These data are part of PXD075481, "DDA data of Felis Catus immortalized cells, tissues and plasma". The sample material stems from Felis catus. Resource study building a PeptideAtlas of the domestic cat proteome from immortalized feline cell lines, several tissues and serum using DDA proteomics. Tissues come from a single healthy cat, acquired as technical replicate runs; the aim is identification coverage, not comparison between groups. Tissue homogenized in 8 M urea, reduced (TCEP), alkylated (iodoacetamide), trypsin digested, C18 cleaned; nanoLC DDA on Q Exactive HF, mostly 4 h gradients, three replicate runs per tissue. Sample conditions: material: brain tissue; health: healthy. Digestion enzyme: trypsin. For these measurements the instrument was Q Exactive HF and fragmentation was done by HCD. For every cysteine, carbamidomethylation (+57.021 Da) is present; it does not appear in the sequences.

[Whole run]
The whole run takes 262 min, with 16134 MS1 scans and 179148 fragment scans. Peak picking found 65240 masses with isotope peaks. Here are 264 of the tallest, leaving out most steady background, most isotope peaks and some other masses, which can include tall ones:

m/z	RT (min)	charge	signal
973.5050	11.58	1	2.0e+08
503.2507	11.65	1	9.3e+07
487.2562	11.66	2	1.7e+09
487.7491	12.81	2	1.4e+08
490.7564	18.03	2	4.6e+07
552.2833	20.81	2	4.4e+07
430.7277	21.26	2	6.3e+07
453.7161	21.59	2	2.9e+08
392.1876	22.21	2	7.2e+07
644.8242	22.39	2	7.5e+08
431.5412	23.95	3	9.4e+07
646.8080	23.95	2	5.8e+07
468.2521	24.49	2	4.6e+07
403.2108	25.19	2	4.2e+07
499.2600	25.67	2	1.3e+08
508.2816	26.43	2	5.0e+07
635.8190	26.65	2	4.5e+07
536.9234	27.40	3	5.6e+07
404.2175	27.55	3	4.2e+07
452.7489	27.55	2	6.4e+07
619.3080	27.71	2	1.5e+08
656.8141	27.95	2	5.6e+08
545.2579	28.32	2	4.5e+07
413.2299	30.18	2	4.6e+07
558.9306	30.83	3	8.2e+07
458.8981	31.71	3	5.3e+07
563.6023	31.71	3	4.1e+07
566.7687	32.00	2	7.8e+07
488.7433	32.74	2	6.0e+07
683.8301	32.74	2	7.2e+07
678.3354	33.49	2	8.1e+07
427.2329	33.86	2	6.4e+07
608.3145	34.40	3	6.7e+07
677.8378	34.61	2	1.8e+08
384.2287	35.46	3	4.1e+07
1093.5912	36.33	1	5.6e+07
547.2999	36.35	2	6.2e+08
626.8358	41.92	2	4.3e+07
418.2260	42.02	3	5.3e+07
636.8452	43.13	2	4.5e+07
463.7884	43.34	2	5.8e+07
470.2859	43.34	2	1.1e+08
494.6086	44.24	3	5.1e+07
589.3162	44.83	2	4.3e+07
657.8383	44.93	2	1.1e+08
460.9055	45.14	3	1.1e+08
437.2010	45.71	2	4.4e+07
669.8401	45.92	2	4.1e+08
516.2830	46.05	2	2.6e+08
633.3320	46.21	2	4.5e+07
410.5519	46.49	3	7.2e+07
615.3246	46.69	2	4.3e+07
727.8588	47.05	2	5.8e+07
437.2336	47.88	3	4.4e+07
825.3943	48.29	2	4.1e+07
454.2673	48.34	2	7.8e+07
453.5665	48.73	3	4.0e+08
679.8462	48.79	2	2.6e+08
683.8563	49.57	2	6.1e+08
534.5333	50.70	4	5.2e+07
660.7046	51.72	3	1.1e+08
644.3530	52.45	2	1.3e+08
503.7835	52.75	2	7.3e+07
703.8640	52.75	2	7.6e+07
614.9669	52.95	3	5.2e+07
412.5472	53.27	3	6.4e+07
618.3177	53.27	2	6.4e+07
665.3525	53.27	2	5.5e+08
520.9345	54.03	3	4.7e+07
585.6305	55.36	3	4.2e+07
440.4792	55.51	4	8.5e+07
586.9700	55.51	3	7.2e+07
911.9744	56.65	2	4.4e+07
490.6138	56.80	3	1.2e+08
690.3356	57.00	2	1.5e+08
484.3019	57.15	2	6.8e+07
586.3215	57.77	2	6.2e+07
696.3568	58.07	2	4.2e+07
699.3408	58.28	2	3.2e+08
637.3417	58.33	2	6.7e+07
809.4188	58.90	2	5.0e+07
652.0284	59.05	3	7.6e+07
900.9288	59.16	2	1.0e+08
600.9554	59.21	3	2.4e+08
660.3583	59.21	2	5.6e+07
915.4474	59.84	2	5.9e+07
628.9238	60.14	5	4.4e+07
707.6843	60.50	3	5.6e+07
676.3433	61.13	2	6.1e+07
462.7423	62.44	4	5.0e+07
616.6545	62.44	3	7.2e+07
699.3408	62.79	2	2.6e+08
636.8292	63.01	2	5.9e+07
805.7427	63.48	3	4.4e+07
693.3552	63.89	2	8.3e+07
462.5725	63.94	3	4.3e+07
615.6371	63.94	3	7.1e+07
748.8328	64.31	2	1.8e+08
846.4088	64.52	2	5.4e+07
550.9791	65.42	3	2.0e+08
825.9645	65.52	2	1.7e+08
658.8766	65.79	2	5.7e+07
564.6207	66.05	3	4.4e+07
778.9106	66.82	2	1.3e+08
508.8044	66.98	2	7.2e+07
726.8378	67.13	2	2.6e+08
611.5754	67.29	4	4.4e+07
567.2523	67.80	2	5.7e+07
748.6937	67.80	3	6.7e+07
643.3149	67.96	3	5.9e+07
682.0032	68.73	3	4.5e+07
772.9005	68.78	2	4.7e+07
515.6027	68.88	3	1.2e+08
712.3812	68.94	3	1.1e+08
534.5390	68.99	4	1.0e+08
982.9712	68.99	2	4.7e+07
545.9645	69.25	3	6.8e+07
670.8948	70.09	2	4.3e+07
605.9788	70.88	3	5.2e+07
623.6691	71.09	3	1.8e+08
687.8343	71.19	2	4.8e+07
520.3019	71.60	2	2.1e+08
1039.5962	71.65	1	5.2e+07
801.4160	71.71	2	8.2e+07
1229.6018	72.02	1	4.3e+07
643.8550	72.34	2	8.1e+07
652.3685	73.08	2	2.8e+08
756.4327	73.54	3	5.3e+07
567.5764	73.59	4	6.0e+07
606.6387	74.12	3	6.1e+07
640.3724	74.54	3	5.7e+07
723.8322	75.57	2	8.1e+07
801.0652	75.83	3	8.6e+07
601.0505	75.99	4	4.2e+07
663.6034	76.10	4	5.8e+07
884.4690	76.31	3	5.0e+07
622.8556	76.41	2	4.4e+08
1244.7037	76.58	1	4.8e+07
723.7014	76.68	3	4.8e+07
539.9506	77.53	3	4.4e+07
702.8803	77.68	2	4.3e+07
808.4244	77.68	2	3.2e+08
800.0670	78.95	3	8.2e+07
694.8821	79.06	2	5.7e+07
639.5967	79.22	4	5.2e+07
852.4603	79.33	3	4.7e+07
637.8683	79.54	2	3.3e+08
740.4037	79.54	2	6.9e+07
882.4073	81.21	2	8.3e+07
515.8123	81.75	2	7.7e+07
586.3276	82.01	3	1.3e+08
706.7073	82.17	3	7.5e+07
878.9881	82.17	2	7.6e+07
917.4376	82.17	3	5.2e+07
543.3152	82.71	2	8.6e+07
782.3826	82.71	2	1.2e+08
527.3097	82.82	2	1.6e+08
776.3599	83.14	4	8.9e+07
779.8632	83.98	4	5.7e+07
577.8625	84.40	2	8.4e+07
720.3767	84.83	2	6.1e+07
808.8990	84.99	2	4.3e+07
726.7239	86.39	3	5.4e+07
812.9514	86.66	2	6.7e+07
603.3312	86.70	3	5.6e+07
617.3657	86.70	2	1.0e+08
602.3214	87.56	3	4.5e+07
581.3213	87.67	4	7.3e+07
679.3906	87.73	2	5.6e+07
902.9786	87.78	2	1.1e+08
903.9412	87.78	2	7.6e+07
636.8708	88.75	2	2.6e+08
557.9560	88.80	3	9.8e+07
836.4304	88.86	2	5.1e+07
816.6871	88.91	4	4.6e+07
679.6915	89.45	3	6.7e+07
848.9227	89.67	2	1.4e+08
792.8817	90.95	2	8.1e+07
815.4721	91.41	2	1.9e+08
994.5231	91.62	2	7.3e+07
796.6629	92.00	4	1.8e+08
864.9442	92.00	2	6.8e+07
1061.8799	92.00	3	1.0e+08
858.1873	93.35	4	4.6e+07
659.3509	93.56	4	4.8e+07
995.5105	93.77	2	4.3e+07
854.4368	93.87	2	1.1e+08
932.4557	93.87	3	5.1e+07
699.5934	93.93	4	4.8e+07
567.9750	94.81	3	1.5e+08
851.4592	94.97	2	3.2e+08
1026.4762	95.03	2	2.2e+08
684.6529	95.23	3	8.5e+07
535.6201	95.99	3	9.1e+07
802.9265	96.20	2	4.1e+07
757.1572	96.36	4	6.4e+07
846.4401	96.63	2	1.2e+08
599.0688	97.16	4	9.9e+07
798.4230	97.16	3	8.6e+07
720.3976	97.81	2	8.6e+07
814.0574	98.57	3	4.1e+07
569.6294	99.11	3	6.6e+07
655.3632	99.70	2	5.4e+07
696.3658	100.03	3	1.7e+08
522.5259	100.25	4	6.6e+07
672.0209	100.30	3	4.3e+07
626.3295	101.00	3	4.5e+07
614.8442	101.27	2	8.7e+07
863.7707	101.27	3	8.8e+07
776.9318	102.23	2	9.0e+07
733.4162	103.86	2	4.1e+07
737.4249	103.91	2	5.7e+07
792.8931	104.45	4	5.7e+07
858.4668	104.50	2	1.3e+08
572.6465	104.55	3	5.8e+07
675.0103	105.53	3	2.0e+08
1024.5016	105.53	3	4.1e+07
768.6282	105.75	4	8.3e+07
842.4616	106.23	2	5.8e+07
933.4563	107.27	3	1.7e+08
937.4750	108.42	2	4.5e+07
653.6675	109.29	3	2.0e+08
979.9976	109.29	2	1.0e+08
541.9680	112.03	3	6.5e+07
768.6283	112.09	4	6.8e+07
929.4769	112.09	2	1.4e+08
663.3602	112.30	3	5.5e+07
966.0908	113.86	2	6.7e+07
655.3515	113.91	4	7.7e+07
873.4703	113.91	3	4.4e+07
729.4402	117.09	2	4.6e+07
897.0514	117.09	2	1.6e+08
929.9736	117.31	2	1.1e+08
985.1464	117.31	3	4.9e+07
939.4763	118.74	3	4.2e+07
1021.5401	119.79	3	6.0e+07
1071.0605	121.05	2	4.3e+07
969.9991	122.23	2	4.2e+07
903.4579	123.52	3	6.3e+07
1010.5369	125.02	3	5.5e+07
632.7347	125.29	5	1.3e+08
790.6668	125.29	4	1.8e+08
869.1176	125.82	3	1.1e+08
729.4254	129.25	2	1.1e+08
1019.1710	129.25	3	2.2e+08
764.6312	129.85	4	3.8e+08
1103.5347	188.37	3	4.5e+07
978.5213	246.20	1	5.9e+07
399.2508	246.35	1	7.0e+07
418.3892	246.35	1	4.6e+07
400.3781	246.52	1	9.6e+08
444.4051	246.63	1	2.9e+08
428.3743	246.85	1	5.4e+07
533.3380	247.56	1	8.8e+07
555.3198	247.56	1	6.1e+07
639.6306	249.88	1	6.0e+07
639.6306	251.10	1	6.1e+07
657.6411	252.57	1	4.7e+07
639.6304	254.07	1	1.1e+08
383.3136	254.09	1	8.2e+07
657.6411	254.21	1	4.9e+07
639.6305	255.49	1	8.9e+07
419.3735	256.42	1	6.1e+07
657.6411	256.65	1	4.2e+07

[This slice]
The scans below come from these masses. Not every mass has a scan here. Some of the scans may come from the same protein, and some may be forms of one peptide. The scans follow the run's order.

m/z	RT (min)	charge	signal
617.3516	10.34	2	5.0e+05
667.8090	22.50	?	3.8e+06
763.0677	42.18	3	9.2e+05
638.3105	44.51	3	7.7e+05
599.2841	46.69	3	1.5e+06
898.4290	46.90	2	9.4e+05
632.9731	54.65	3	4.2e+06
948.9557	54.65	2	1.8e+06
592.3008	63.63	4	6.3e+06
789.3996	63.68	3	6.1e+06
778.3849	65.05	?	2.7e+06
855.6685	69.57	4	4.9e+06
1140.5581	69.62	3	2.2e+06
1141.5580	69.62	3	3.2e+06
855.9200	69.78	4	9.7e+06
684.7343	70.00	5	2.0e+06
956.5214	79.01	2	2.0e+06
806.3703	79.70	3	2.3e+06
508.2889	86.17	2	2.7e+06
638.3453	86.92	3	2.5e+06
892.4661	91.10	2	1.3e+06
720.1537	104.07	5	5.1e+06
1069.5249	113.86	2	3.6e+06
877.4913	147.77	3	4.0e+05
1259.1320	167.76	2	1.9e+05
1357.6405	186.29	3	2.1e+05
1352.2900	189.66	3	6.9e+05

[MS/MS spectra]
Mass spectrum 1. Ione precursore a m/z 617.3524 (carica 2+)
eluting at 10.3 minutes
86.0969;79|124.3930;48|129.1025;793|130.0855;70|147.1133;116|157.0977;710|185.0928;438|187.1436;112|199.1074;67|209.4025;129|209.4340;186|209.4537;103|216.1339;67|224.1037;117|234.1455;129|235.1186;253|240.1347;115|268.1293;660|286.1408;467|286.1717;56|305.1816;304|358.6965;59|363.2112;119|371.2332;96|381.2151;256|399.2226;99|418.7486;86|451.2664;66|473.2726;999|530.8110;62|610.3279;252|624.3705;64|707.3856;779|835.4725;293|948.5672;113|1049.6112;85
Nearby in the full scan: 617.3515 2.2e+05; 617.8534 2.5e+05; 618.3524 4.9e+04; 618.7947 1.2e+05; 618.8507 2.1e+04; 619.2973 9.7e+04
Ions assigned:
147.1133,y1
234.1455,y2
305.1816,y3
473.2726,y5
610.3279,y6
707.3856,y7
835.4725,y8
948.5672,y9
1049.6112,y10
185.0928,b2
286.1408,b3
399.2226,b4
624.3705,b6
381.2151,b7^2
129.1025,y1-H2O
130.0855,y1-NH3
216.1339,y2-H2O
268.1293,b3-H2O
157.0977,a2
199.1074,int PT
235.1186,int PH
240.1347,int PAA
363.2112,int KPH
86.0969,Imm-L/I
Plausible peptides:
  SPTIKPHPAASK (confident)

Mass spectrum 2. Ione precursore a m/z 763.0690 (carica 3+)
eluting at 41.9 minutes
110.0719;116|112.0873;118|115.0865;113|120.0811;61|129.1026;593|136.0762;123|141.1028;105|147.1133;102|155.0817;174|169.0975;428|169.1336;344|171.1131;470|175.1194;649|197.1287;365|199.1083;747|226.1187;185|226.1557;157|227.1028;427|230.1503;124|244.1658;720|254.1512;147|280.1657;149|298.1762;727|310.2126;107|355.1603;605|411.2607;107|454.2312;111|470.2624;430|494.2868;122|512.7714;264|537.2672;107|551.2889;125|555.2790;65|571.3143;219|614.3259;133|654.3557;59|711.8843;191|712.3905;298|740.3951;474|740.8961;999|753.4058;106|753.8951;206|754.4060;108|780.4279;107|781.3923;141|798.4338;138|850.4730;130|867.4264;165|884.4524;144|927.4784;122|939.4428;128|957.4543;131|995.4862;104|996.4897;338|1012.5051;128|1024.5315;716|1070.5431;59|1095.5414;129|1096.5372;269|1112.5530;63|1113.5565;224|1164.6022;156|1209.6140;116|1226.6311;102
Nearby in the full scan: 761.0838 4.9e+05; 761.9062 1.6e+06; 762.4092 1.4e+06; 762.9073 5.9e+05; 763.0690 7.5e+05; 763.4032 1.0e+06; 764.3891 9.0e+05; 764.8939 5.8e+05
Ions assigned:
147.1133,y1
244.1658,y2
470.2624,y4
571.3143,y5
798.4338,y7
927.4784,y8
1024.5315,y9
512.7714,y9^2
230.1503,b2
780.4279,b7
996.4897,b9
1164.6022,b11
129.1026,y1-H2O
226.1557,y2-H2O
280.1657,int VTP-H2O
298.1762,int VTP
355.1603,int PQE
454.2312,int QEPV
555.2790,int PEQVT
Plausible peptides:
  TKPQEPVSEPAVPEQVTPEPK (confident)

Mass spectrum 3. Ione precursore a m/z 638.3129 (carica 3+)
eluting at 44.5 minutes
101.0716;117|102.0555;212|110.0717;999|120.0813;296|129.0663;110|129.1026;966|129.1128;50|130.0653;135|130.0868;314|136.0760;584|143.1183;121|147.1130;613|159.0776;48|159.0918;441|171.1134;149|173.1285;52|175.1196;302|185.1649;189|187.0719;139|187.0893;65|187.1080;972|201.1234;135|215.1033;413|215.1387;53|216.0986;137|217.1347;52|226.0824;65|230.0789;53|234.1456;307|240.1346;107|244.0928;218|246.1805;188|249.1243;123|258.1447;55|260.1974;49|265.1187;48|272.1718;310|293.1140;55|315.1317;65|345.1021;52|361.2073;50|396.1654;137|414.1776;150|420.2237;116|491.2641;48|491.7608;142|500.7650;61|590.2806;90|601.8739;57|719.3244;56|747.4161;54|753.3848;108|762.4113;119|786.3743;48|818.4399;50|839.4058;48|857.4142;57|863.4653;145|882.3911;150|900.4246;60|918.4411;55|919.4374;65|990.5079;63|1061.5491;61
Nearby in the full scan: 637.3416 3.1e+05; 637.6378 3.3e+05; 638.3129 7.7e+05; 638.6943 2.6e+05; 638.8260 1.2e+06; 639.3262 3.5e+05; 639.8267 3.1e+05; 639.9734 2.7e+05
Ions assigned:
147.1130,y1
246.1805,y2
361.2073,y3
590.2806,y5
719.3244,y6
882.3911,y7
900.4246,y15^2
171.1134,b2
918.4411,b8
129.1026,y1-H2O
130.0868,y1-NH3
143.1183,a2
102.0555,Imm-E
129.1128,Imm-R
136.0760,Imm-Y
919.4374,b8+i
Plausible peptides:
  LGLM[Oxidation]RDDTIYENDDVK (confident)
Probable co-eluting peptide: EFHTTGLAWSK, 2+, precursor 638.82. Ions: y2 234.1456, b3 414.1776, y3 420.2237, y4 491.2641, b8 857.4142, y8 863.4653

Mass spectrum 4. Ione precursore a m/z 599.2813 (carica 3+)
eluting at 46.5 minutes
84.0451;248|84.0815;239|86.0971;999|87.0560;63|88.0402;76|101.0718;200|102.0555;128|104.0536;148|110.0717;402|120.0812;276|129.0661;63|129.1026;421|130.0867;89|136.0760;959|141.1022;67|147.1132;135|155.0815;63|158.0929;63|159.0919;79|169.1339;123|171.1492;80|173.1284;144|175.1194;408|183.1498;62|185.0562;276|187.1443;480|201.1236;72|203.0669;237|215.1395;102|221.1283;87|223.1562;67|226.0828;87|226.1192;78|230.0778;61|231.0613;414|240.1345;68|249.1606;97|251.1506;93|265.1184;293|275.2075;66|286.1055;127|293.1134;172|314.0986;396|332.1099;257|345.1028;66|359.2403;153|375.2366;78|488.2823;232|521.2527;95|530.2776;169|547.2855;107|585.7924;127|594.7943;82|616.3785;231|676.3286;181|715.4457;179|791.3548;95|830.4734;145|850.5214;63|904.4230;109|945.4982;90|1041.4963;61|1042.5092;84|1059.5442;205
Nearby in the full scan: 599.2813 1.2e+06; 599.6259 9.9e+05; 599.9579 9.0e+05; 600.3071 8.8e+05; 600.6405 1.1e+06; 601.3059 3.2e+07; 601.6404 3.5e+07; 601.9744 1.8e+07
Ions assigned:
175.1194,y1
359.2403,y3
488.2823,y4
616.3785,y5
715.4457,y6
830.4734,y7
945.4982,y8
1059.5442,y9
530.2776,y9^2
594.7943,y10^2
676.3286,y11^2
231.0613,b2
332.1099,b3
158.0929,y1-NH3
1042.5092,y9-NH3
585.7924,y10-H2O^2
314.0986,b3-H2O
88.0402,a1
203.0669,a2
187.1443,int TI-CO
215.1395,int TI
230.0778,int ND
265.1184,int YE-CO
293.1134,int YE
345.1028,int NDD
84.0451,Imm-E-H2O
84.0815,Imm-K-NH3
86.0971,Imm-L/I
87.0560,Imm-N
102.0555,Imm-E
136.0760,Imm-Y
Plausible peptides:
  DDTIYENDDVKEAIR (confident)
Probable co-eluting peptide: LSGAQADLHIEDGDSIR, 3+, precursor 599.63. Ions: b2 201.1236, y3 375.2366, y5 547.2855, y7 791.3548, y9 1041.4963

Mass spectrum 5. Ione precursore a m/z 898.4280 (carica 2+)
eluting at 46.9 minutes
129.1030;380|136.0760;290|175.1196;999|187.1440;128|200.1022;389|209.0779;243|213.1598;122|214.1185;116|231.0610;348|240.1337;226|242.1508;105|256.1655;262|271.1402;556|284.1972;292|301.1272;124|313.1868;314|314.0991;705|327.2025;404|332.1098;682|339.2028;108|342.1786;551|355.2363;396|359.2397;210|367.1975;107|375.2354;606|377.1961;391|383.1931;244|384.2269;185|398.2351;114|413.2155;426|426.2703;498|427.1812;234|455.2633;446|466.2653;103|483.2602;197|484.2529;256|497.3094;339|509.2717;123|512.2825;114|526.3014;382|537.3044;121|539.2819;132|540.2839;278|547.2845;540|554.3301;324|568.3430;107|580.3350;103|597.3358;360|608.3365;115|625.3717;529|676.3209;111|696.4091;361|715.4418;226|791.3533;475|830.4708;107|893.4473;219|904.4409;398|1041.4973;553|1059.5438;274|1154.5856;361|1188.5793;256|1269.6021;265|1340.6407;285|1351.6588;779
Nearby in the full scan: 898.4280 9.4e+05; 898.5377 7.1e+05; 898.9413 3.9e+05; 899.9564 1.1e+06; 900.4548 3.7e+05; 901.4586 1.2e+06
The same neutral mass as scan 4, at another charge and at about the same time. Recurring here: that scan's b2, b3, y1, y3, y6, y7, y9 and y11^2.
Ions assigned:
175.1196,y1
359.2397,y3
715.4418,y6
830.4708,y7
1059.5438,y9
1188.5793,y10
1351.6588,y11
676.3209,y11^2
231.0610,b2
332.1098,b3
314.0991,b3-H2O
427.1812,b4-H2O
136.0760,Imm-Y
Plausible peptides:
  DDTIYENDDVKEAIR (confident)
Probable co-eluting peptide: LSGAQADLHIEDGDSIR, 2+, precursor 898.93. Ions: y3 375.2354, y5 547.2845, y7 791.3533, b9 893.4473, y8 904.4409, y9 1041.4973, y10 1154.5856, y11 1269.6021, y12 1340.6407

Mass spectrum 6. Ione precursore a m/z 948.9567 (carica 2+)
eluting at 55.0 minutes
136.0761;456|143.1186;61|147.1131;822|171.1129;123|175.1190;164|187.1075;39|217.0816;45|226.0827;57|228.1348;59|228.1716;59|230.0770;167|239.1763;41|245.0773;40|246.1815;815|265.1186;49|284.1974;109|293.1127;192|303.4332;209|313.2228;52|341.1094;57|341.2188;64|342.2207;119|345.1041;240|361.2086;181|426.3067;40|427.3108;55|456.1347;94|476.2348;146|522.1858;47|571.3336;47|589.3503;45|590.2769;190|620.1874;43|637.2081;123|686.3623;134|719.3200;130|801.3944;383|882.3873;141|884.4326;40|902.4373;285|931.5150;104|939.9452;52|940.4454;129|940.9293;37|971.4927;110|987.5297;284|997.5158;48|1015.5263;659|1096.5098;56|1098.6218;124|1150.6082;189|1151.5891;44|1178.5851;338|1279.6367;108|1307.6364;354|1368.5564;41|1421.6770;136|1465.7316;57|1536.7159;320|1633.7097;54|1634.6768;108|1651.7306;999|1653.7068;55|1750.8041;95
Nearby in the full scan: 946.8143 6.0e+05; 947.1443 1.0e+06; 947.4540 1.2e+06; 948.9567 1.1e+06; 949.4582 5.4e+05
Compared with scan 3, the neutral mass is about 16.02 Da lighter. The peaks in common include that scan's b2, y1, y2, y3, y5, y6 and y7. Shifted by that mass: scan 3's b8 to 902.4373.
Ions assigned:
147.1131,y1
246.1815,y2
361.2086,y3
476.2348,y4
590.2769,y5
719.3200,y6
882.3873,y7
1096.5098,y9
171.1129,b2
284.1974,b3
571.3336,b5
686.3623,b6
801.3944,b7
902.4373,b8
1015.5263,b9
1178.5851,b10
1307.6364,b11
1421.6770,b12
1536.7159,b13
1651.7306,b14
1750.8041,b15
228.1716,y2-H2O
884.4326,b8-H2O
997.5158,b9-H2O
1633.7097,b14-H2O
143.1186,a2
987.5297,a9
1279.6367,a11
939.9452,prec-H2O^2
940.4454,prec-NH3^2
217.0816,int DT
230.0770,int ND
265.1186,int YE-CO
293.1127,int YE
345.1041,int NDD
522.1858,int YEND
136.0761,Imm-Y
Plausible peptides:
  LGLMRDDTIYENDDVK (confident)

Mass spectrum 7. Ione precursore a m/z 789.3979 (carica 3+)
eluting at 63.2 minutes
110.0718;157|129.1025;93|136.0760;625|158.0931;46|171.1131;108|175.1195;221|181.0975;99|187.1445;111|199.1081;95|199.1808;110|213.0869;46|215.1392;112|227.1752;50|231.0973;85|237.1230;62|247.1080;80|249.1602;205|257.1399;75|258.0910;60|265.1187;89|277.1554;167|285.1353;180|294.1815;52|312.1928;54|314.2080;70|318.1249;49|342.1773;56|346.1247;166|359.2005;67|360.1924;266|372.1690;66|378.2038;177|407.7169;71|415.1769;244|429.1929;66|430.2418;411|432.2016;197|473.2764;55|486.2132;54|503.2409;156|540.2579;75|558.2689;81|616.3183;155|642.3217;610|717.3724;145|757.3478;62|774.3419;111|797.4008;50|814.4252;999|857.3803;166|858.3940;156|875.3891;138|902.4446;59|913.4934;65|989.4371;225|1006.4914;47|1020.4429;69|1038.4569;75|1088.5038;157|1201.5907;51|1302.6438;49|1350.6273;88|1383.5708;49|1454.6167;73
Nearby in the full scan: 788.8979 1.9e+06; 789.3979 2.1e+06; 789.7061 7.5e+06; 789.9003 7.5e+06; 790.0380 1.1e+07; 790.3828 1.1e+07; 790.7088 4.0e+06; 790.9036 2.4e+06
Ions assigned:
175.1195,y1
171.1131,b2
902.4446,b8
158.0931,y1-NH3
136.0760,Imm-Y
Plausible peptides:
  LGLMRDDTIYENDDVKEAIR (tentative)

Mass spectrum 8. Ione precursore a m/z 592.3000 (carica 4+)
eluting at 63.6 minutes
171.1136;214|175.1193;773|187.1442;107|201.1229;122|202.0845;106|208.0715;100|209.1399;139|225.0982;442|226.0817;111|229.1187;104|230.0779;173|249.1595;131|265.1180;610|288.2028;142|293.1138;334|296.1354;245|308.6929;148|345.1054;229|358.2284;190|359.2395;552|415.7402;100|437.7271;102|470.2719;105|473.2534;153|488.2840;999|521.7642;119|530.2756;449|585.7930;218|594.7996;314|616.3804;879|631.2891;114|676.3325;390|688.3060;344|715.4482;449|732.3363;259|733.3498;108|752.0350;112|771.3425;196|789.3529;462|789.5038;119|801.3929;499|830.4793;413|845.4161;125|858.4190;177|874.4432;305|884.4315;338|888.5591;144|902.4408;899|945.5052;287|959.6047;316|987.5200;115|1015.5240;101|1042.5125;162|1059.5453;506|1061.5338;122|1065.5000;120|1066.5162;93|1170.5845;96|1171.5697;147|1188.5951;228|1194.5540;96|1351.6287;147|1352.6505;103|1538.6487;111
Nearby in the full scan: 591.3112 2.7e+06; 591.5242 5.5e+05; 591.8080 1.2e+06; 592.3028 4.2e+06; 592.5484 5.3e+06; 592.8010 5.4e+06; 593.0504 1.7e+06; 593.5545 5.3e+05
Against scan 6, this peptide measures about 469.27 Da heavier. The peaks in common include that scan's b2, b7, b8 and b9. Moved by the same mass: that scan's y1 to 616.3804 (y5 here), y2 to 715.4482 (y6 here), y3 to 830.4793 (y7 here), y4 to 945.5052 (y8 here), y5 to 1059.5453 (y9 here).
Ions assigned:
175.1193,y1
288.2028,y2
359.2395,y3
488.2840,y4
616.3804,y5
308.6929,y5^2
715.4482,y6
358.2284,y6^2
830.4793,y7
415.7402,y7^2
945.5052,y8
473.2534,y8^2
1059.5453,y9
530.2756,y9^2
1188.5951,y10
594.7996,y10^2
676.3325,y11^2
171.1136,b2
801.3929,b7
902.4408,b8
1015.5240,b9
470.2719,y4-H2O
1042.5125,y9-NH3
521.7642,y9-NH3^2
1170.5845,y10-H2O
1171.5697,y10-NH3
585.7930,y10-H2O^2
884.4315,b8-H2O
874.4432,a8
202.0845,int ND-CO
230.0779,int ND
265.1180,int YE-CO
293.1138,int YE
345.1054,int NDD
Plausible peptides:
  LGLMRDDTIYENDDVKEAIR (confident)

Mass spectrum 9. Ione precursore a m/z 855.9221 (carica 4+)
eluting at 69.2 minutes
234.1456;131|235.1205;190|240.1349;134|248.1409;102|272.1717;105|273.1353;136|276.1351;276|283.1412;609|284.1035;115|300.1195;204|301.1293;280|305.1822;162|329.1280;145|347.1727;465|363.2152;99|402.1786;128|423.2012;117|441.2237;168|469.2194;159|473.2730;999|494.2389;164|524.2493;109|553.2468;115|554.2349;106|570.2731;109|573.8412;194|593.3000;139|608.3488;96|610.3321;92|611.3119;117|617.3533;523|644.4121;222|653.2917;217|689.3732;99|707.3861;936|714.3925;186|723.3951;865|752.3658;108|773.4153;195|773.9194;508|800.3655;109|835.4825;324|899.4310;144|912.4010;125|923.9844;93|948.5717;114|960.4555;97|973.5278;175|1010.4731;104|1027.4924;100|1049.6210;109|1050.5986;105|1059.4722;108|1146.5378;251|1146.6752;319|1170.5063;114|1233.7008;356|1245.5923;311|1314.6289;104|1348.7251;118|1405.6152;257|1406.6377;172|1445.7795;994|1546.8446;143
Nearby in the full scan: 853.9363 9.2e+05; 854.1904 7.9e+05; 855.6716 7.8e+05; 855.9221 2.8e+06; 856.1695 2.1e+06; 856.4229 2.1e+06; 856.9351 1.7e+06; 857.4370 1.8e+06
Ions assigned:
234.1456,y2
305.1822,y3
473.2730,y5
610.3321,y6
707.3861,y7
835.4825,y8
948.5717,y9
1049.6210,y10
1146.6752,y11
573.8412,y11^2
1233.7008,y12
617.3533,y12^2
1348.7251,y13
1445.7795,y14
723.3951,y14^2
1546.8446,y15
773.9194,y15^2
923.9844,y17^2
347.1727,b3
494.2389,b4
960.4555,b8
1146.5378,b10
1245.5923,b11
1405.6152,b12
689.3732,y7-H2O
608.3488,y12-H2O^2
714.3925,y14-H2O^2
235.1205,int PH
240.1349,int PAA
248.1409,int FQ-CO
273.1353,int NW-CO
276.1351,int FQ
283.1412,int PAN
300.1195,int PDS
301.1293,int NW
329.1280,int CPA
363.2152,int KPH
402.1786,int NWT
423.2012,int FQF
469.2194,int PANW
570.2731,int PANWT
Plausible peptides:
  AFQFVETHGEVCPANWTPDSPTIKPHPAASK isolated at M+1 (fairly confident)

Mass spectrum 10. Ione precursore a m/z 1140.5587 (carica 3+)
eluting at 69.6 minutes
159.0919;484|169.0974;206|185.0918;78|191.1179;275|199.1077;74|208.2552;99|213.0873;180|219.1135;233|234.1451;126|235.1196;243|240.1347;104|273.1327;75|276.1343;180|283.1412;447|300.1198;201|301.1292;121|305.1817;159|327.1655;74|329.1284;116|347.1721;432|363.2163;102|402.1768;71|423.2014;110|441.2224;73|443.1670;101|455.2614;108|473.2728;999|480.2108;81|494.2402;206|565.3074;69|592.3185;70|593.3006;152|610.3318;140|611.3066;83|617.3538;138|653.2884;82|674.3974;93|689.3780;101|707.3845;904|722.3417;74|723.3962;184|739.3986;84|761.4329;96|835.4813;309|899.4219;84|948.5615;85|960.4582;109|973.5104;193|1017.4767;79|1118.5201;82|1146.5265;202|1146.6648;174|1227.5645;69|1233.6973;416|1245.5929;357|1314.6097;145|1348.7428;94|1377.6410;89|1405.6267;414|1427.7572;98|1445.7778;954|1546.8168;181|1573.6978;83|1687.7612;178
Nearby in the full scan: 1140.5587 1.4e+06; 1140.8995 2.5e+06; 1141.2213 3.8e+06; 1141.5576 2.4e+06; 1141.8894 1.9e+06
Compared with scan 1, the neutral mass is about 2185.96 Da heavier. Recurring here: scan 1's y2, y3, y5, y6, y7, y8 and y9.
Ions assigned:
234.1451,y2
305.1817,y3
473.2728,y5
610.3318,y6
707.3845,y7
835.4813,y8
948.5615,y9
1146.6648,y11
1233.6973,y12
617.3538,y12^2
1348.7428,y13
1445.7778,y14
723.3962,y14^2
1546.8168,y15
219.1135,b2
347.1721,b3
494.2402,b4
593.3006,b5
722.3417,b6
960.4582,b8
1017.4767,b9
1146.5265,b10
1245.5929,b11
1405.6267,b12
1573.6978,b14
1687.7612,b15
455.2614,y5-H2O
592.3185,y6-H2O
689.3780,y7-H2O
1427.7572,y14-H2O
191.1179,a2
169.0974,int PA
185.0918,int SP
199.1077,int TP
213.0873,int PD
235.1196,int PH
240.1347,int PAA
273.1327,int NW-CO
276.1343,int FQ
283.1412,int PAN
300.1198,int PDS
301.1292,int NW
327.1655,int PAAS
329.1284,int CPA
363.2163,int KPH
402.1768,int NWT
423.2014,int FQF
611.3066,int PDSPTI
674.3974,int PTIKPH
159.0919,Imm-W
Plausible peptides:
  AFQFVETHGEVCPANWTPDSPTIKPHPAASK (confident)

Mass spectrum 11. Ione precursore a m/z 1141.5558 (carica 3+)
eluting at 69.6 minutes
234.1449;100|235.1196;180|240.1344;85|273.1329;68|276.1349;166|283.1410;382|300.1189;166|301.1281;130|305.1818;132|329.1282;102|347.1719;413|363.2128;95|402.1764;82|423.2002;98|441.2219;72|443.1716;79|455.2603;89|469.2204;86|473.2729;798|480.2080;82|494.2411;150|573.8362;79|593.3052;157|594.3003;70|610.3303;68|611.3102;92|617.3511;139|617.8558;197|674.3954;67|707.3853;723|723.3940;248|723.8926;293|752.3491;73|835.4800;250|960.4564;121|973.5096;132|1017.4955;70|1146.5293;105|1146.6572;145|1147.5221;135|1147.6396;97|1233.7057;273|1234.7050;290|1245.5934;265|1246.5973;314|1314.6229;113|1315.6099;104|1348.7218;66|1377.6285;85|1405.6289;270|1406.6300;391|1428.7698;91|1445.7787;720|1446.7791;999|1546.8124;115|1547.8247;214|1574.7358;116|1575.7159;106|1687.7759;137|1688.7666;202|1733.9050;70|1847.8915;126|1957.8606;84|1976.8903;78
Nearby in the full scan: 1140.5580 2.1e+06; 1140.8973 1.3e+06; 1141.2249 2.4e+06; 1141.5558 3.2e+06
Ions assigned:
234.1449,y2
305.1818,y3
473.2729,y5
610.3303,y6
707.3853,y7
835.4800,y8
1146.6572,y11
573.8362,y11^2
1233.7057,y12
617.3511,y12^2
1348.7218,y13
1445.7787,y14
723.3940,y14^2
1546.8124,y15
347.1719,b3
494.2411,b4
593.3052,b5
960.4564,b8
1017.4955,b9
1146.5293,b10
1245.5934,b11
1405.6289,b12
455.2603,y5-H2O
1428.7698,y14-NH3
1957.8606,b17-H2O
1377.6285,a12
235.1196,int PH
240.1344,int PAA
276.1349,int FQ
300.1189,int PDS
329.1282,int CPA
363.2128,int KPH
423.2002,int FQF
674.3954,int PTIKPH
617.8558,y12^2+i
723.8926,y14^2+i
1234.7050,y12+i
1246.5973,b11+i
1406.6300,b12+i
1446.7791,y14+i
1547.8247,y15+i
Plausible peptides:
  AFQFVETHGEVCPAN[Deamidated]WTPDSPTIKPHPAASK isolated at M+2 (tentative)
  AFQFVETHGEVCPANWTPDSPTIKPHPAASK isolated at M+3 (tentative)

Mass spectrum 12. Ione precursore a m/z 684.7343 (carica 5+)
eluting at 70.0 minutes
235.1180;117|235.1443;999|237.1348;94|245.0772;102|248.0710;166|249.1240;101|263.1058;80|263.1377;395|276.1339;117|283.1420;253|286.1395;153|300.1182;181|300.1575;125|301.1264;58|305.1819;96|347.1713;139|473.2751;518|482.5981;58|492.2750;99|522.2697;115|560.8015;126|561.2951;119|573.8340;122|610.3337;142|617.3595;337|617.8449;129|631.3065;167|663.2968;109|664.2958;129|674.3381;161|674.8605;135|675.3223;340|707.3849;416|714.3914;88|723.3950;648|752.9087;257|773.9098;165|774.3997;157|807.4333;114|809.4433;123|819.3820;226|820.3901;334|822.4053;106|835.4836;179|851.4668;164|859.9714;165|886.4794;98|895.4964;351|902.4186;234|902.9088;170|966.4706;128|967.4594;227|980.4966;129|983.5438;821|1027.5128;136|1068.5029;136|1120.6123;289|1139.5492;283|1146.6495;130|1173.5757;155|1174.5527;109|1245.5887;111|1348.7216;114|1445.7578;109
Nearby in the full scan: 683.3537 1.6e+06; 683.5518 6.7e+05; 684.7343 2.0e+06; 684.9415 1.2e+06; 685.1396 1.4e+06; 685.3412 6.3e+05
Same neutral mass as scan 10, at another charge and at about the same time. Shared peaks include scan 10's y6, y7, y8, y11, y12^2, y13, y14 and y14^2.
Ions assigned:
305.1819,y3
473.2751,y5
610.3337,y6
707.3849,y7
835.4836,y8
1146.6495,y11
573.8340,y11^2
617.3595,y12^2
1348.7216,y13
674.8605,y13^2
1445.7578,y14
723.3950,y14^2
482.5981,y14^3
773.9098,y15^2
347.1713,b3
1245.5887,b11
714.3914,y14-H2O^2
283.1420,int PAN
286.1395,int GEV
300.1182,int PDS
522.2697,int FQFV
Plausible peptides:
  AFQFVETHGEVCPANWTPDSPTIKPHPAASK (fairly confident)

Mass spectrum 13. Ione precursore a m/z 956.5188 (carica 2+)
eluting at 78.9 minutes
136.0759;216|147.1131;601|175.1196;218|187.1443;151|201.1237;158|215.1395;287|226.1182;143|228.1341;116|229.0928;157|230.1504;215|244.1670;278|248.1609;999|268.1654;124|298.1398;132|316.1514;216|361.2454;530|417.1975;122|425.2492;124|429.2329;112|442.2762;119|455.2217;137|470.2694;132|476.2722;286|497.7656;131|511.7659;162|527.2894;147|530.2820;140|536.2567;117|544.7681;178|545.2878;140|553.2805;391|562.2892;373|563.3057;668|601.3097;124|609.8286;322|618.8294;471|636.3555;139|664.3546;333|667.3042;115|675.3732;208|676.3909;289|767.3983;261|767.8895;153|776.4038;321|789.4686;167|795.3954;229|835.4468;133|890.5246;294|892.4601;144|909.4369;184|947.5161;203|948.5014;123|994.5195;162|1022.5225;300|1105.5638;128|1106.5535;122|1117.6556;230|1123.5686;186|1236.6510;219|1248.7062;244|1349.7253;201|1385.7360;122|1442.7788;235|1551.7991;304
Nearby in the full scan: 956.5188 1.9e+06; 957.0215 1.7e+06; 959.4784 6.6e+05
Ions assigned:
147.1131,y1
248.1609,y2
361.2454,y3
476.2722,y4
563.3057,y5
676.3909,y6
789.4686,y7
890.5246,y8
1117.6556,y10
1385.7360,y12
1442.7788,y13
835.4468,y16^2
470.2694,b5
527.2894,b6
664.3546,b7
795.3954,b8
909.4369,b9
455.2217,b9^2
1022.5225,b10
511.7659,b10^2
1123.5686,b11
562.2892,b11^2
1236.6510,b12
618.8294,b12^2
1349.7253,b13
675.3732,b13^2
1551.7991,b15
776.4038,b15^2
230.1504,y2-H2O
545.2878,y5-H2O
226.1182,b2-NH3
1105.5638,b11-H2O
1106.5535,b11-NH3
553.2805,b11-H2O^2
609.8286,b12-H2O^2
767.3983,b15-H2O^2
767.8895,b15-NH3^2
442.2762,a5
636.3555,a7
947.5161,prec-H2O^2
187.1443,int IT-CO
201.1237,int LS
215.1395,int IT
228.1341,int NI
229.0928,int NGG
298.1398,int LSD-H2O
316.1514,int LSD
417.1975,int SDLT
429.2329,int LLSD
Plausible peptides:
  KNGGLGHMNITLLSDLTK (confident)

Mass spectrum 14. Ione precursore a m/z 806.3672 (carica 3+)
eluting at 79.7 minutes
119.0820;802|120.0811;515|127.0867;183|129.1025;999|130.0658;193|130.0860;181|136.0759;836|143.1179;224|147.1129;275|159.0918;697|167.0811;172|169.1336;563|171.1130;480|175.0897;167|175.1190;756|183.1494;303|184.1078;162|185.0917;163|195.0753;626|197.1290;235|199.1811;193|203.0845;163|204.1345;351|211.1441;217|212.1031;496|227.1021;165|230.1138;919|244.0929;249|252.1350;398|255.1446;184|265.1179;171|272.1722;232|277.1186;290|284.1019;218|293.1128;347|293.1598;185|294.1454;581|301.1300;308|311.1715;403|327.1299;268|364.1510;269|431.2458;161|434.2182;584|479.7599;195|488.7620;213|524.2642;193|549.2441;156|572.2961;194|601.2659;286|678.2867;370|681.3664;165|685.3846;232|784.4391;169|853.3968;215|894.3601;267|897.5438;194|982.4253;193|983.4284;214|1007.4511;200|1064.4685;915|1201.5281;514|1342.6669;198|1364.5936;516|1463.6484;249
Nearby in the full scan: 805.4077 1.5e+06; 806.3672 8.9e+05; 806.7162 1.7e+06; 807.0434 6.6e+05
Ions assigned:
175.1190,y1
434.2182,y3
549.2441,y4
678.2867,y5
894.3601,y7
1007.4511,y8
1064.4685,y9
1201.5281,y10
601.2659,y10^2
1364.5936,y11
1463.6484,y12
212.1031,b2
311.1715,b3
195.0753,b2-NH3
293.1598,b3-H2O
294.1454,b3-NH3
184.1078,a2
143.1179,int GI-CO
169.1336,int PV-CO
171.1130,int GI
197.1290,int PV
244.0929,int NE
301.1300,int WN
136.0759,Imm-Y
159.0918,Imm-W
Plausible peptides:
  NPVWNETLVYHGITDEDMQR (confident)

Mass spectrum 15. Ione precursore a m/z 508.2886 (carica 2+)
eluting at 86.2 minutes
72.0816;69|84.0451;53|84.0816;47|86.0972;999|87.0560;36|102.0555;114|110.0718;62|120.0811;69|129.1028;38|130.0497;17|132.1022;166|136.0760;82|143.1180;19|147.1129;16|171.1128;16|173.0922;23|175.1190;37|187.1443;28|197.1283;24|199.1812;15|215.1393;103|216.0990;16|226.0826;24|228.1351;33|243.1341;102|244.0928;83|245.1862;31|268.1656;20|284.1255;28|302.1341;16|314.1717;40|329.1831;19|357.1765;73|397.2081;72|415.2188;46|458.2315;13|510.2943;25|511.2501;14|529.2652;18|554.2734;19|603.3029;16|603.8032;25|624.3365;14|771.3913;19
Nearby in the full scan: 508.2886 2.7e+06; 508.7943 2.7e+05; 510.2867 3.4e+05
Ions assigned: none made
Plausible peptides: unknown

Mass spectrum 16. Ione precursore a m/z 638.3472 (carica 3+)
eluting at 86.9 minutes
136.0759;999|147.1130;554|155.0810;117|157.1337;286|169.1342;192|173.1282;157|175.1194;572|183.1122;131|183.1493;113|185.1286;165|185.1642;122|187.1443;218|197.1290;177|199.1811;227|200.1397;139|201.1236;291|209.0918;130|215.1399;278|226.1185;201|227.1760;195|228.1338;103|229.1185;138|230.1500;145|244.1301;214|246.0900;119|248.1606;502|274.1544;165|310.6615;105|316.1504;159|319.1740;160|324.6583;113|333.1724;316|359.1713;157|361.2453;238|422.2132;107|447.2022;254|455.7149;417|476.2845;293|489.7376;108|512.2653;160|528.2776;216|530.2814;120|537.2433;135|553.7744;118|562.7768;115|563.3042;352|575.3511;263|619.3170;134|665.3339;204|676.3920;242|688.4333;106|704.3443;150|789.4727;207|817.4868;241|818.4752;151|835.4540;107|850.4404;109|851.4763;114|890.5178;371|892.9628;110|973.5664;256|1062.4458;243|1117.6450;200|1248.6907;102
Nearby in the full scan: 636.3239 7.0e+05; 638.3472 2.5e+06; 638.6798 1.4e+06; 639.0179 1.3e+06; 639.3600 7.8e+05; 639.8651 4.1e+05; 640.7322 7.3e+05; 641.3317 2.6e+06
Compared with scan 13, the neutral mass is about 1.00 Da heavier. Recurring here: that scan's y2, y3, y5, y6, y7, y8, y10 and y16^2. Moved by the same mass, divided by the ion's charge: scan 13's b6 to 528.2776, b9^2 to 455.7149, b11^2 to 562.7768, b12^2 to 619.3170.
Ions assigned:
147.1130,y1
248.1606,y2
361.2453,y3
563.3042,y5
676.3920,y6
789.4727,y7
890.5178,y8
1117.6450,y10
1248.6907,y11
835.4540,y16^2
892.9628,y17^2
244.1301,b2
528.2776,b6
665.3339,b7
333.1724,b7^2
455.7149,b9^2
562.7768,b11^2
619.3170,b12^2
230.1500,y2-H2O
226.1185,b2-H2O
324.6583,b7-NH3^2
447.2022,b9-NH3^2
553.7744,b11-H2O^2
173.1282,int LS-CO
183.1122,int LS-H2O
187.1443,int IT-CO
197.1290,int IT-H2O
199.1811,int LL-CO
200.1397,int NI-CO
201.1236,int LS
215.1399,int IT
227.1760,int LL
228.1338,int NI
229.1185,int DL
246.0900,int MN
316.1504,int LSD
Plausible peptides:
  KN[Deamidated]GGLGHMNITLLSDLTK (confident)

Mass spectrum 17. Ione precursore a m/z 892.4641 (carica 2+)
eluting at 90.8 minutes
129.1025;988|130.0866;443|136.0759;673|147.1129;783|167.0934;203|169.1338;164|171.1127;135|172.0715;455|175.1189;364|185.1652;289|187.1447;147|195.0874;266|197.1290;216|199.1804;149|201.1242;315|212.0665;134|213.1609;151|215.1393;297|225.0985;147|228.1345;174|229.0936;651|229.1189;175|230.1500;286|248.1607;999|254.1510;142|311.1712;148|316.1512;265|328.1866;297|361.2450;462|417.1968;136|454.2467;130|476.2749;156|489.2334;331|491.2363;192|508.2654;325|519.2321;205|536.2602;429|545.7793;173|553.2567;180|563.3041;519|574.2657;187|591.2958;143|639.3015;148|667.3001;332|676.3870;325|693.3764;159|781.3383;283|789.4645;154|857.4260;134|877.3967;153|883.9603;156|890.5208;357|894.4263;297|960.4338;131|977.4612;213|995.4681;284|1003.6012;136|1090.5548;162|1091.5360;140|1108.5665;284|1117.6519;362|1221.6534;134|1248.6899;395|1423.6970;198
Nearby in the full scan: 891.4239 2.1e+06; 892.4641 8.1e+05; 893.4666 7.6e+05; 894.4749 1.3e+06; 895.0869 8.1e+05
Compared with scan 13, this peptide measures about 128.11 Da lighter. The peaks in common include that scan's y2, y3, y4, y5, y6, y7, y8 and y10. Shifted by that mass: scan 13's b8 to 667.3001 (b7 here), b9 to 781.3383 (b8 here), b10 to 894.4263 (b9 here), b11 to 995.4681 (b10 here), b12 to 1108.5665 (b11 here).
Ions assigned:
147.1129,y1
248.1607,y2
361.2450,y3
476.2749,y4
563.3041,y5
676.3870,y6
789.4645,y7
890.5208,y8
1003.6012,y9
1117.6519,y10
1248.6899,y11
693.3764,y12^2
172.0715,b2
229.0936,b3
536.2602,b6
667.3001,b7
781.3383,b8
894.4263,b9
995.4681,b10
1108.5665,b11
1221.6534,b12
1423.6970,b14
129.1025,y1-H2O
130.0866,y1-NH3
230.1500,y2-H2O
212.0665,b3-NH3
519.2321,b6-NH3
877.3967,b9-NH3
977.4612,b10-H2O
489.2334,b10-H2O^2
1090.5548,b11-H2O
1091.5360,b11-NH3
545.7793,b11-H2O^2
508.2654,a6
639.3015,a7
883.9603,prec-NH3^2
167.0934,int GH-CO
171.1127,int GL
187.1447,int IT-CO
195.0874,int GH
197.1290,int IT-H2O
201.1242,int LS
215.1393,int IT
228.1345,int NI
229.1189,int DL
316.1512,int LSD
417.1968,int SDLT
Plausible peptides:
  NGGLGHMNITLLSDLTK (confident)

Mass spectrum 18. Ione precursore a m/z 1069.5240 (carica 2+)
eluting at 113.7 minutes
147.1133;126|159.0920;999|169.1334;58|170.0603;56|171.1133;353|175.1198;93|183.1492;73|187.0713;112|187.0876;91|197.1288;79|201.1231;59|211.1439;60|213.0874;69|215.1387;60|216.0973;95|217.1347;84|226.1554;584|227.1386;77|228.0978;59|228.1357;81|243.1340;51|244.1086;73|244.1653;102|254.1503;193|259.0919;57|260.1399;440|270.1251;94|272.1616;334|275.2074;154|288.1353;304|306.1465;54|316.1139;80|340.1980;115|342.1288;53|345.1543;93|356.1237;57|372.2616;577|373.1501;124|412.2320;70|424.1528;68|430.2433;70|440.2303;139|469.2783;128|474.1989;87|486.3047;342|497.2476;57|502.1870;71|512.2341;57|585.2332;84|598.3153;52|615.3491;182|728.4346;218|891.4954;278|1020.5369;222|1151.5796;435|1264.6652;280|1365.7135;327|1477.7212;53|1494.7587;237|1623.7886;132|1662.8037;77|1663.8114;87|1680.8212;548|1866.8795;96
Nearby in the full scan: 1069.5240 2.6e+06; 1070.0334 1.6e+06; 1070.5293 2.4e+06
Ions assigned:
147.1133,y1
275.2074,y2
372.2616,y3
486.3047,y4
615.3491,y5
728.4346,y6
891.4954,y7
1020.5369,y8
1151.5796,y9
1264.6652,y10
1365.7135,y11
1494.7587,y12
1623.7886,y13
1680.8212,y14
171.1133,b2
272.1616,b3
469.2783,y4-NH3
598.3153,y5-NH3
1477.7212,y12-NH3
1662.8037,y14-H2O
254.1503,b3-H2O
440.2303,b4-H2O
497.2476,b5-H2O
244.1653,a3
187.0713,int GE
197.1288,int IT-H2O
215.1387,int IT
226.1554,int PK
243.1340,int LE
244.1086,int WG
259.0919,int EE
260.1399,int TW-CO
270.1251,int TW-H2O
288.1353,int TW
316.1139,int GEE
340.1980,int NPK
345.1543,int TWG
373.1501,int WGE
424.1528,int MEY
474.1989,int TWGE
159.0920,Imm-W
1663.8114,y14-H2O+i
Plausible peptides:
  GITWGEETLMEYLENPKK (confident)

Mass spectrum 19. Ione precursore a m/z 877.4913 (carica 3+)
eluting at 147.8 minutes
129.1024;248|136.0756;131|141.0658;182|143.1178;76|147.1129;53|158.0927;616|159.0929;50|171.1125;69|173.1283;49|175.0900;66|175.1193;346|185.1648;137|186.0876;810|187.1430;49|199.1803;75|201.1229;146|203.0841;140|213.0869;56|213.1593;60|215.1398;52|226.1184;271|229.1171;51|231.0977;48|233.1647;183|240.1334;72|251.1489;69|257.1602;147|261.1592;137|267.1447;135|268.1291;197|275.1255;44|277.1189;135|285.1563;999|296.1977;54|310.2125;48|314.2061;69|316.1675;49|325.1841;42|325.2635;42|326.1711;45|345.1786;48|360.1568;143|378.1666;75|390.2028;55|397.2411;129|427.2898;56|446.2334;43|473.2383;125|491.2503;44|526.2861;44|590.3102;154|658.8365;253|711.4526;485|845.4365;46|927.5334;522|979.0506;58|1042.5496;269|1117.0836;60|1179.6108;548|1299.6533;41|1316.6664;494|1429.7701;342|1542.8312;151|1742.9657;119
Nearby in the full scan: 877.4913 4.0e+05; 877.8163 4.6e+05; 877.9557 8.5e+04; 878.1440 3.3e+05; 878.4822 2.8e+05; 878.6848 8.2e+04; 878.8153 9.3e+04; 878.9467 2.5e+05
Ions assigned:
175.1193,y1
711.4526,y6
927.5334,y8
1042.5496,y9
1179.6108,y10
590.3102,y10^2
1316.6664,y11
658.8365,y11^2
1429.7701,y12
1542.8312,y13
1742.9657,y15
979.0506,y17^2
1117.0836,y19^2
186.0876,b2
285.1563,b3
1299.6533,y11-NH3
267.1447,b3-H2O
268.1291,b3-NH3
158.0927,a2
257.1602,a3
143.1178,int AV-CO
171.1125,int AV
173.1283,int IS-CO
185.1648,int VL-CO
187.1430,int TI-CO
201.1229,int IS
213.0869,int ET-H2O
213.1593,int VL
215.1398,int TI
231.0977,int ET
233.1647,int LF-CO
251.1489,int IH
261.1592,int LF
275.1255,int HH
277.1189,int FE
296.1977,int ISL-H2O
314.2061,int ISL
360.1568,int FET-H2O
378.1666,int FET
390.2028,int LFE
427.2898,int ISLI
491.2503,int LFET
Plausible peptides:
  NAVLFETISLIIHHDSEPNLLVR (confident)

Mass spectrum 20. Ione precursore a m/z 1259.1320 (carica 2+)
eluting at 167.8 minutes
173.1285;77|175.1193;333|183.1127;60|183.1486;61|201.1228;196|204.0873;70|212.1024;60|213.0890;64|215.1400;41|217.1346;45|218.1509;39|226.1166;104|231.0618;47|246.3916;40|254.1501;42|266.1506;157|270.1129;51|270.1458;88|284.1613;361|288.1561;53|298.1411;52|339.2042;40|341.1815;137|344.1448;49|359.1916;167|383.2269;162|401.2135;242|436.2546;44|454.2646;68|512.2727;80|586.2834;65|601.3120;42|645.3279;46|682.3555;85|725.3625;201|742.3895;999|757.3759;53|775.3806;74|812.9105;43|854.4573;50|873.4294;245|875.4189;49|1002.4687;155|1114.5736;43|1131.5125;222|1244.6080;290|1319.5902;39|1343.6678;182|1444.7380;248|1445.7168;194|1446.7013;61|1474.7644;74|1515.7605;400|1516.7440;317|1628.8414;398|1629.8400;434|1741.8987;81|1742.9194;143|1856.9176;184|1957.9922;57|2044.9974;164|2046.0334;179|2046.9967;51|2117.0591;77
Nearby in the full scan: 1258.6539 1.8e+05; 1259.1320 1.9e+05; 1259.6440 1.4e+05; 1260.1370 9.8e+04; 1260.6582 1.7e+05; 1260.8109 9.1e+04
Ions assigned: none made
Plausible peptides: unknown

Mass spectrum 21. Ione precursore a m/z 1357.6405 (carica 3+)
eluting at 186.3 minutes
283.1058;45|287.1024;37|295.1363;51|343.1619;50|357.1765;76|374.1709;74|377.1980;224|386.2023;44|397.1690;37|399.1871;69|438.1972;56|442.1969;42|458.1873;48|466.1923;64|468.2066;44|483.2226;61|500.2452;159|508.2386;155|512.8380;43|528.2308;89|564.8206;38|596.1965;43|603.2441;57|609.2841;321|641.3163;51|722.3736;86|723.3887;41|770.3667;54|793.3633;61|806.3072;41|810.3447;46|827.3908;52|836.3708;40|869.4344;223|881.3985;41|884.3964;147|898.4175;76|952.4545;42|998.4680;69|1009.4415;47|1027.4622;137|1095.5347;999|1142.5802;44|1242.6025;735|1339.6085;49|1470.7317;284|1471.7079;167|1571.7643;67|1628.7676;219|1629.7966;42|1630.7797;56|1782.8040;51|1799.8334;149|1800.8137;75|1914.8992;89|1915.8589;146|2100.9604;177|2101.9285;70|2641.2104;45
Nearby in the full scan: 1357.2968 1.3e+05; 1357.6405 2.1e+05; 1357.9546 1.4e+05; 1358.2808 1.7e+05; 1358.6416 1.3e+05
Ions assigned:
377.1980,y3
508.2386,y4
386.2023,b4
500.2452,b5
827.3908,b8
898.4175,b9
1027.4622,b10
770.3667,y14-NH3^2
483.2226,b5-NH3
881.3985,b9-NH3
1009.4415,b10-H2O
2641.2104,b25-NH3
Plausible peptides:
  SLGQNPTEAELRDM[Oxidation]VGEIDRDGNGSVDFPEFLGMMAR isolated at M+1 (doubtful)
  SLGQNPTEAELRDM[Oxidation]VGEIDRDGN[Deamidated]GSVDFPEFLGMMAR (doubtful)

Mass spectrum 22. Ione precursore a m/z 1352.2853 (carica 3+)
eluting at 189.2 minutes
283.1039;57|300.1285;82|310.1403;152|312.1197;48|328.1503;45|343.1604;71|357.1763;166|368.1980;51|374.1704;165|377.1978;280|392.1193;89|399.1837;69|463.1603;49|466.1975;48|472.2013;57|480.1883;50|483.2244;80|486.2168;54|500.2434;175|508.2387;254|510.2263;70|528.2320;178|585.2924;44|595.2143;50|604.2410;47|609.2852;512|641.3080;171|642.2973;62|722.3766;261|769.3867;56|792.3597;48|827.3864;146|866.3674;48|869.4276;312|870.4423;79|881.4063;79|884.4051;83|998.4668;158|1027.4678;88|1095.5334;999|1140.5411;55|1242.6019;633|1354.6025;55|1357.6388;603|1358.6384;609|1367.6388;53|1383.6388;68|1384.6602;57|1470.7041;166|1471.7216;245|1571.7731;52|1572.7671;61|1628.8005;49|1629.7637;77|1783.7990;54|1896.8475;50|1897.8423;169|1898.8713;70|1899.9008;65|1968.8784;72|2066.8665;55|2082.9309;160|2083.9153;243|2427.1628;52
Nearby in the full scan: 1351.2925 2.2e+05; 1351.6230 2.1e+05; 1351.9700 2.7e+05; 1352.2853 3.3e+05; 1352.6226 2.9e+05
Ions assigned:
377.1978,y3
508.2387,y4
500.2434,b5
827.3864,b8
1027.4678,b10
1140.5411,b11
368.1980,b4-H2O
483.2244,b5-NH3
881.4063,b9-NH3
1896.8475,b35-NH3^2
Plausible peptides:
  SLGQNPTEAELRDMVGEIDRDGN[Deamidated]GSVDFPEFLGMMAR (doubtful)
  SLGQNPTEAELRDMVGEIDRDGNGSVDFPEFLGMMAR isolated at M+1 (doubtful)

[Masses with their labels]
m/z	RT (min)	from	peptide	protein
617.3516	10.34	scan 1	SPTIKPHPAASK	PRDX3
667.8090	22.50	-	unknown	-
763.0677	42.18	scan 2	TKPQEPVSEPAVPEQVTPEPK	RPH3A
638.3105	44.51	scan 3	LGLM[Oxidation]RDDTIYENDDVK	UQCRB
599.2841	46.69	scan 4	DDTIYENDDVKEAIR	UQCRB
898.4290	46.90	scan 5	DDTIYENDDVKEAIR	UQCRB
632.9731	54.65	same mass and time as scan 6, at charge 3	LGLMRDDTIYENDDVK	UQCRB
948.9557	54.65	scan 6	LGLMRDDTIYENDDVK	UQCRB
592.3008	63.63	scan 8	LGLMRDDTIYENDDVKEAIR	UQCRB
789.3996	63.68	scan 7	LGLMRDDTIYENDDVKEAIR (uncertain)	UQCRB, if the peptide is right
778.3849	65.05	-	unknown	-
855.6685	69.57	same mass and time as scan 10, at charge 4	AFQFVETHGEVCPANWTPDSPTIKPHPAASK	PRDX3
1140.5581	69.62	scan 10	AFQFVETHGEVCPANWTPDSPTIKPHPAASK	PRDX3
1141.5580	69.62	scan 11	AFQFVETHGEVCPAN[Deamidated]WTPDSPTIKPHPAASK isolated at M+2 (uncertain)	PRDX3
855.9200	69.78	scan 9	AFQFVETHGEVCPANWTPDSPTIKPHPAASK isolated at M+1	PRDX3
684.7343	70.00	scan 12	AFQFVETHGEVCPANWTPDSPTIKPHPAASK	PRDX3
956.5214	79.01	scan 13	KNGGLGHMNITLLSDLTK	PRDX3
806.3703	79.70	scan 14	NPVWNETLVYHGITDEDMQR	RPH3A
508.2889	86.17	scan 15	unknown	-
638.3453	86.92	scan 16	KN[Deamidated]GGLGHMNITLLSDLTK	PRDX3
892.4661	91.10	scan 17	NGGLGHMNITLLSDLTK	PRDX3
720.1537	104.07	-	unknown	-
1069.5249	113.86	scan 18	GITWGEETLMEYLENPKK	CYCS
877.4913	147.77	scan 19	NAVLFETISLIIHHDSEPNLLVR	AP2A2
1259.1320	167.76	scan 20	unknown	-
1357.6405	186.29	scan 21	SLGQNPTEAELRDM[Oxidation]VGEIDRDGNGSVDFPEFLGMMAR isolated at M+1 (only a guess)	CALML3, if the peptide is right
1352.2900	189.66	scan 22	SLGQNPTEAELRDMVGEIDRDGN[Deamidated]GSVDFPEFLGMMAR (only a guess)	CALML3, if the peptide is right

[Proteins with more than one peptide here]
- Scans 1, 9, 10, 11, 12, 13, 16 and 17: 4 peptides of Thioredoxin-dependent peroxide reductase, mitochondrial (PRDX3, A0ABI7WRS3). These scans cover residues 150-167 and 219-249 of its 257 residues.
- Scans 2 and 14: 2 peptides of Rabphilin 3A (RPH3A, A0ABI7YCX7). These scans cover residues 190-210 and 477-496 of its 822 residues.
- Scans 3, 4, 5, 6 and 8: 3 peptides of Cytochrome b-c1 complex subunit 7 (UQCRB, A0ABI7YQP3). These scans cover residues 30-49 of its 137 residues. Scan 7 may belong here too.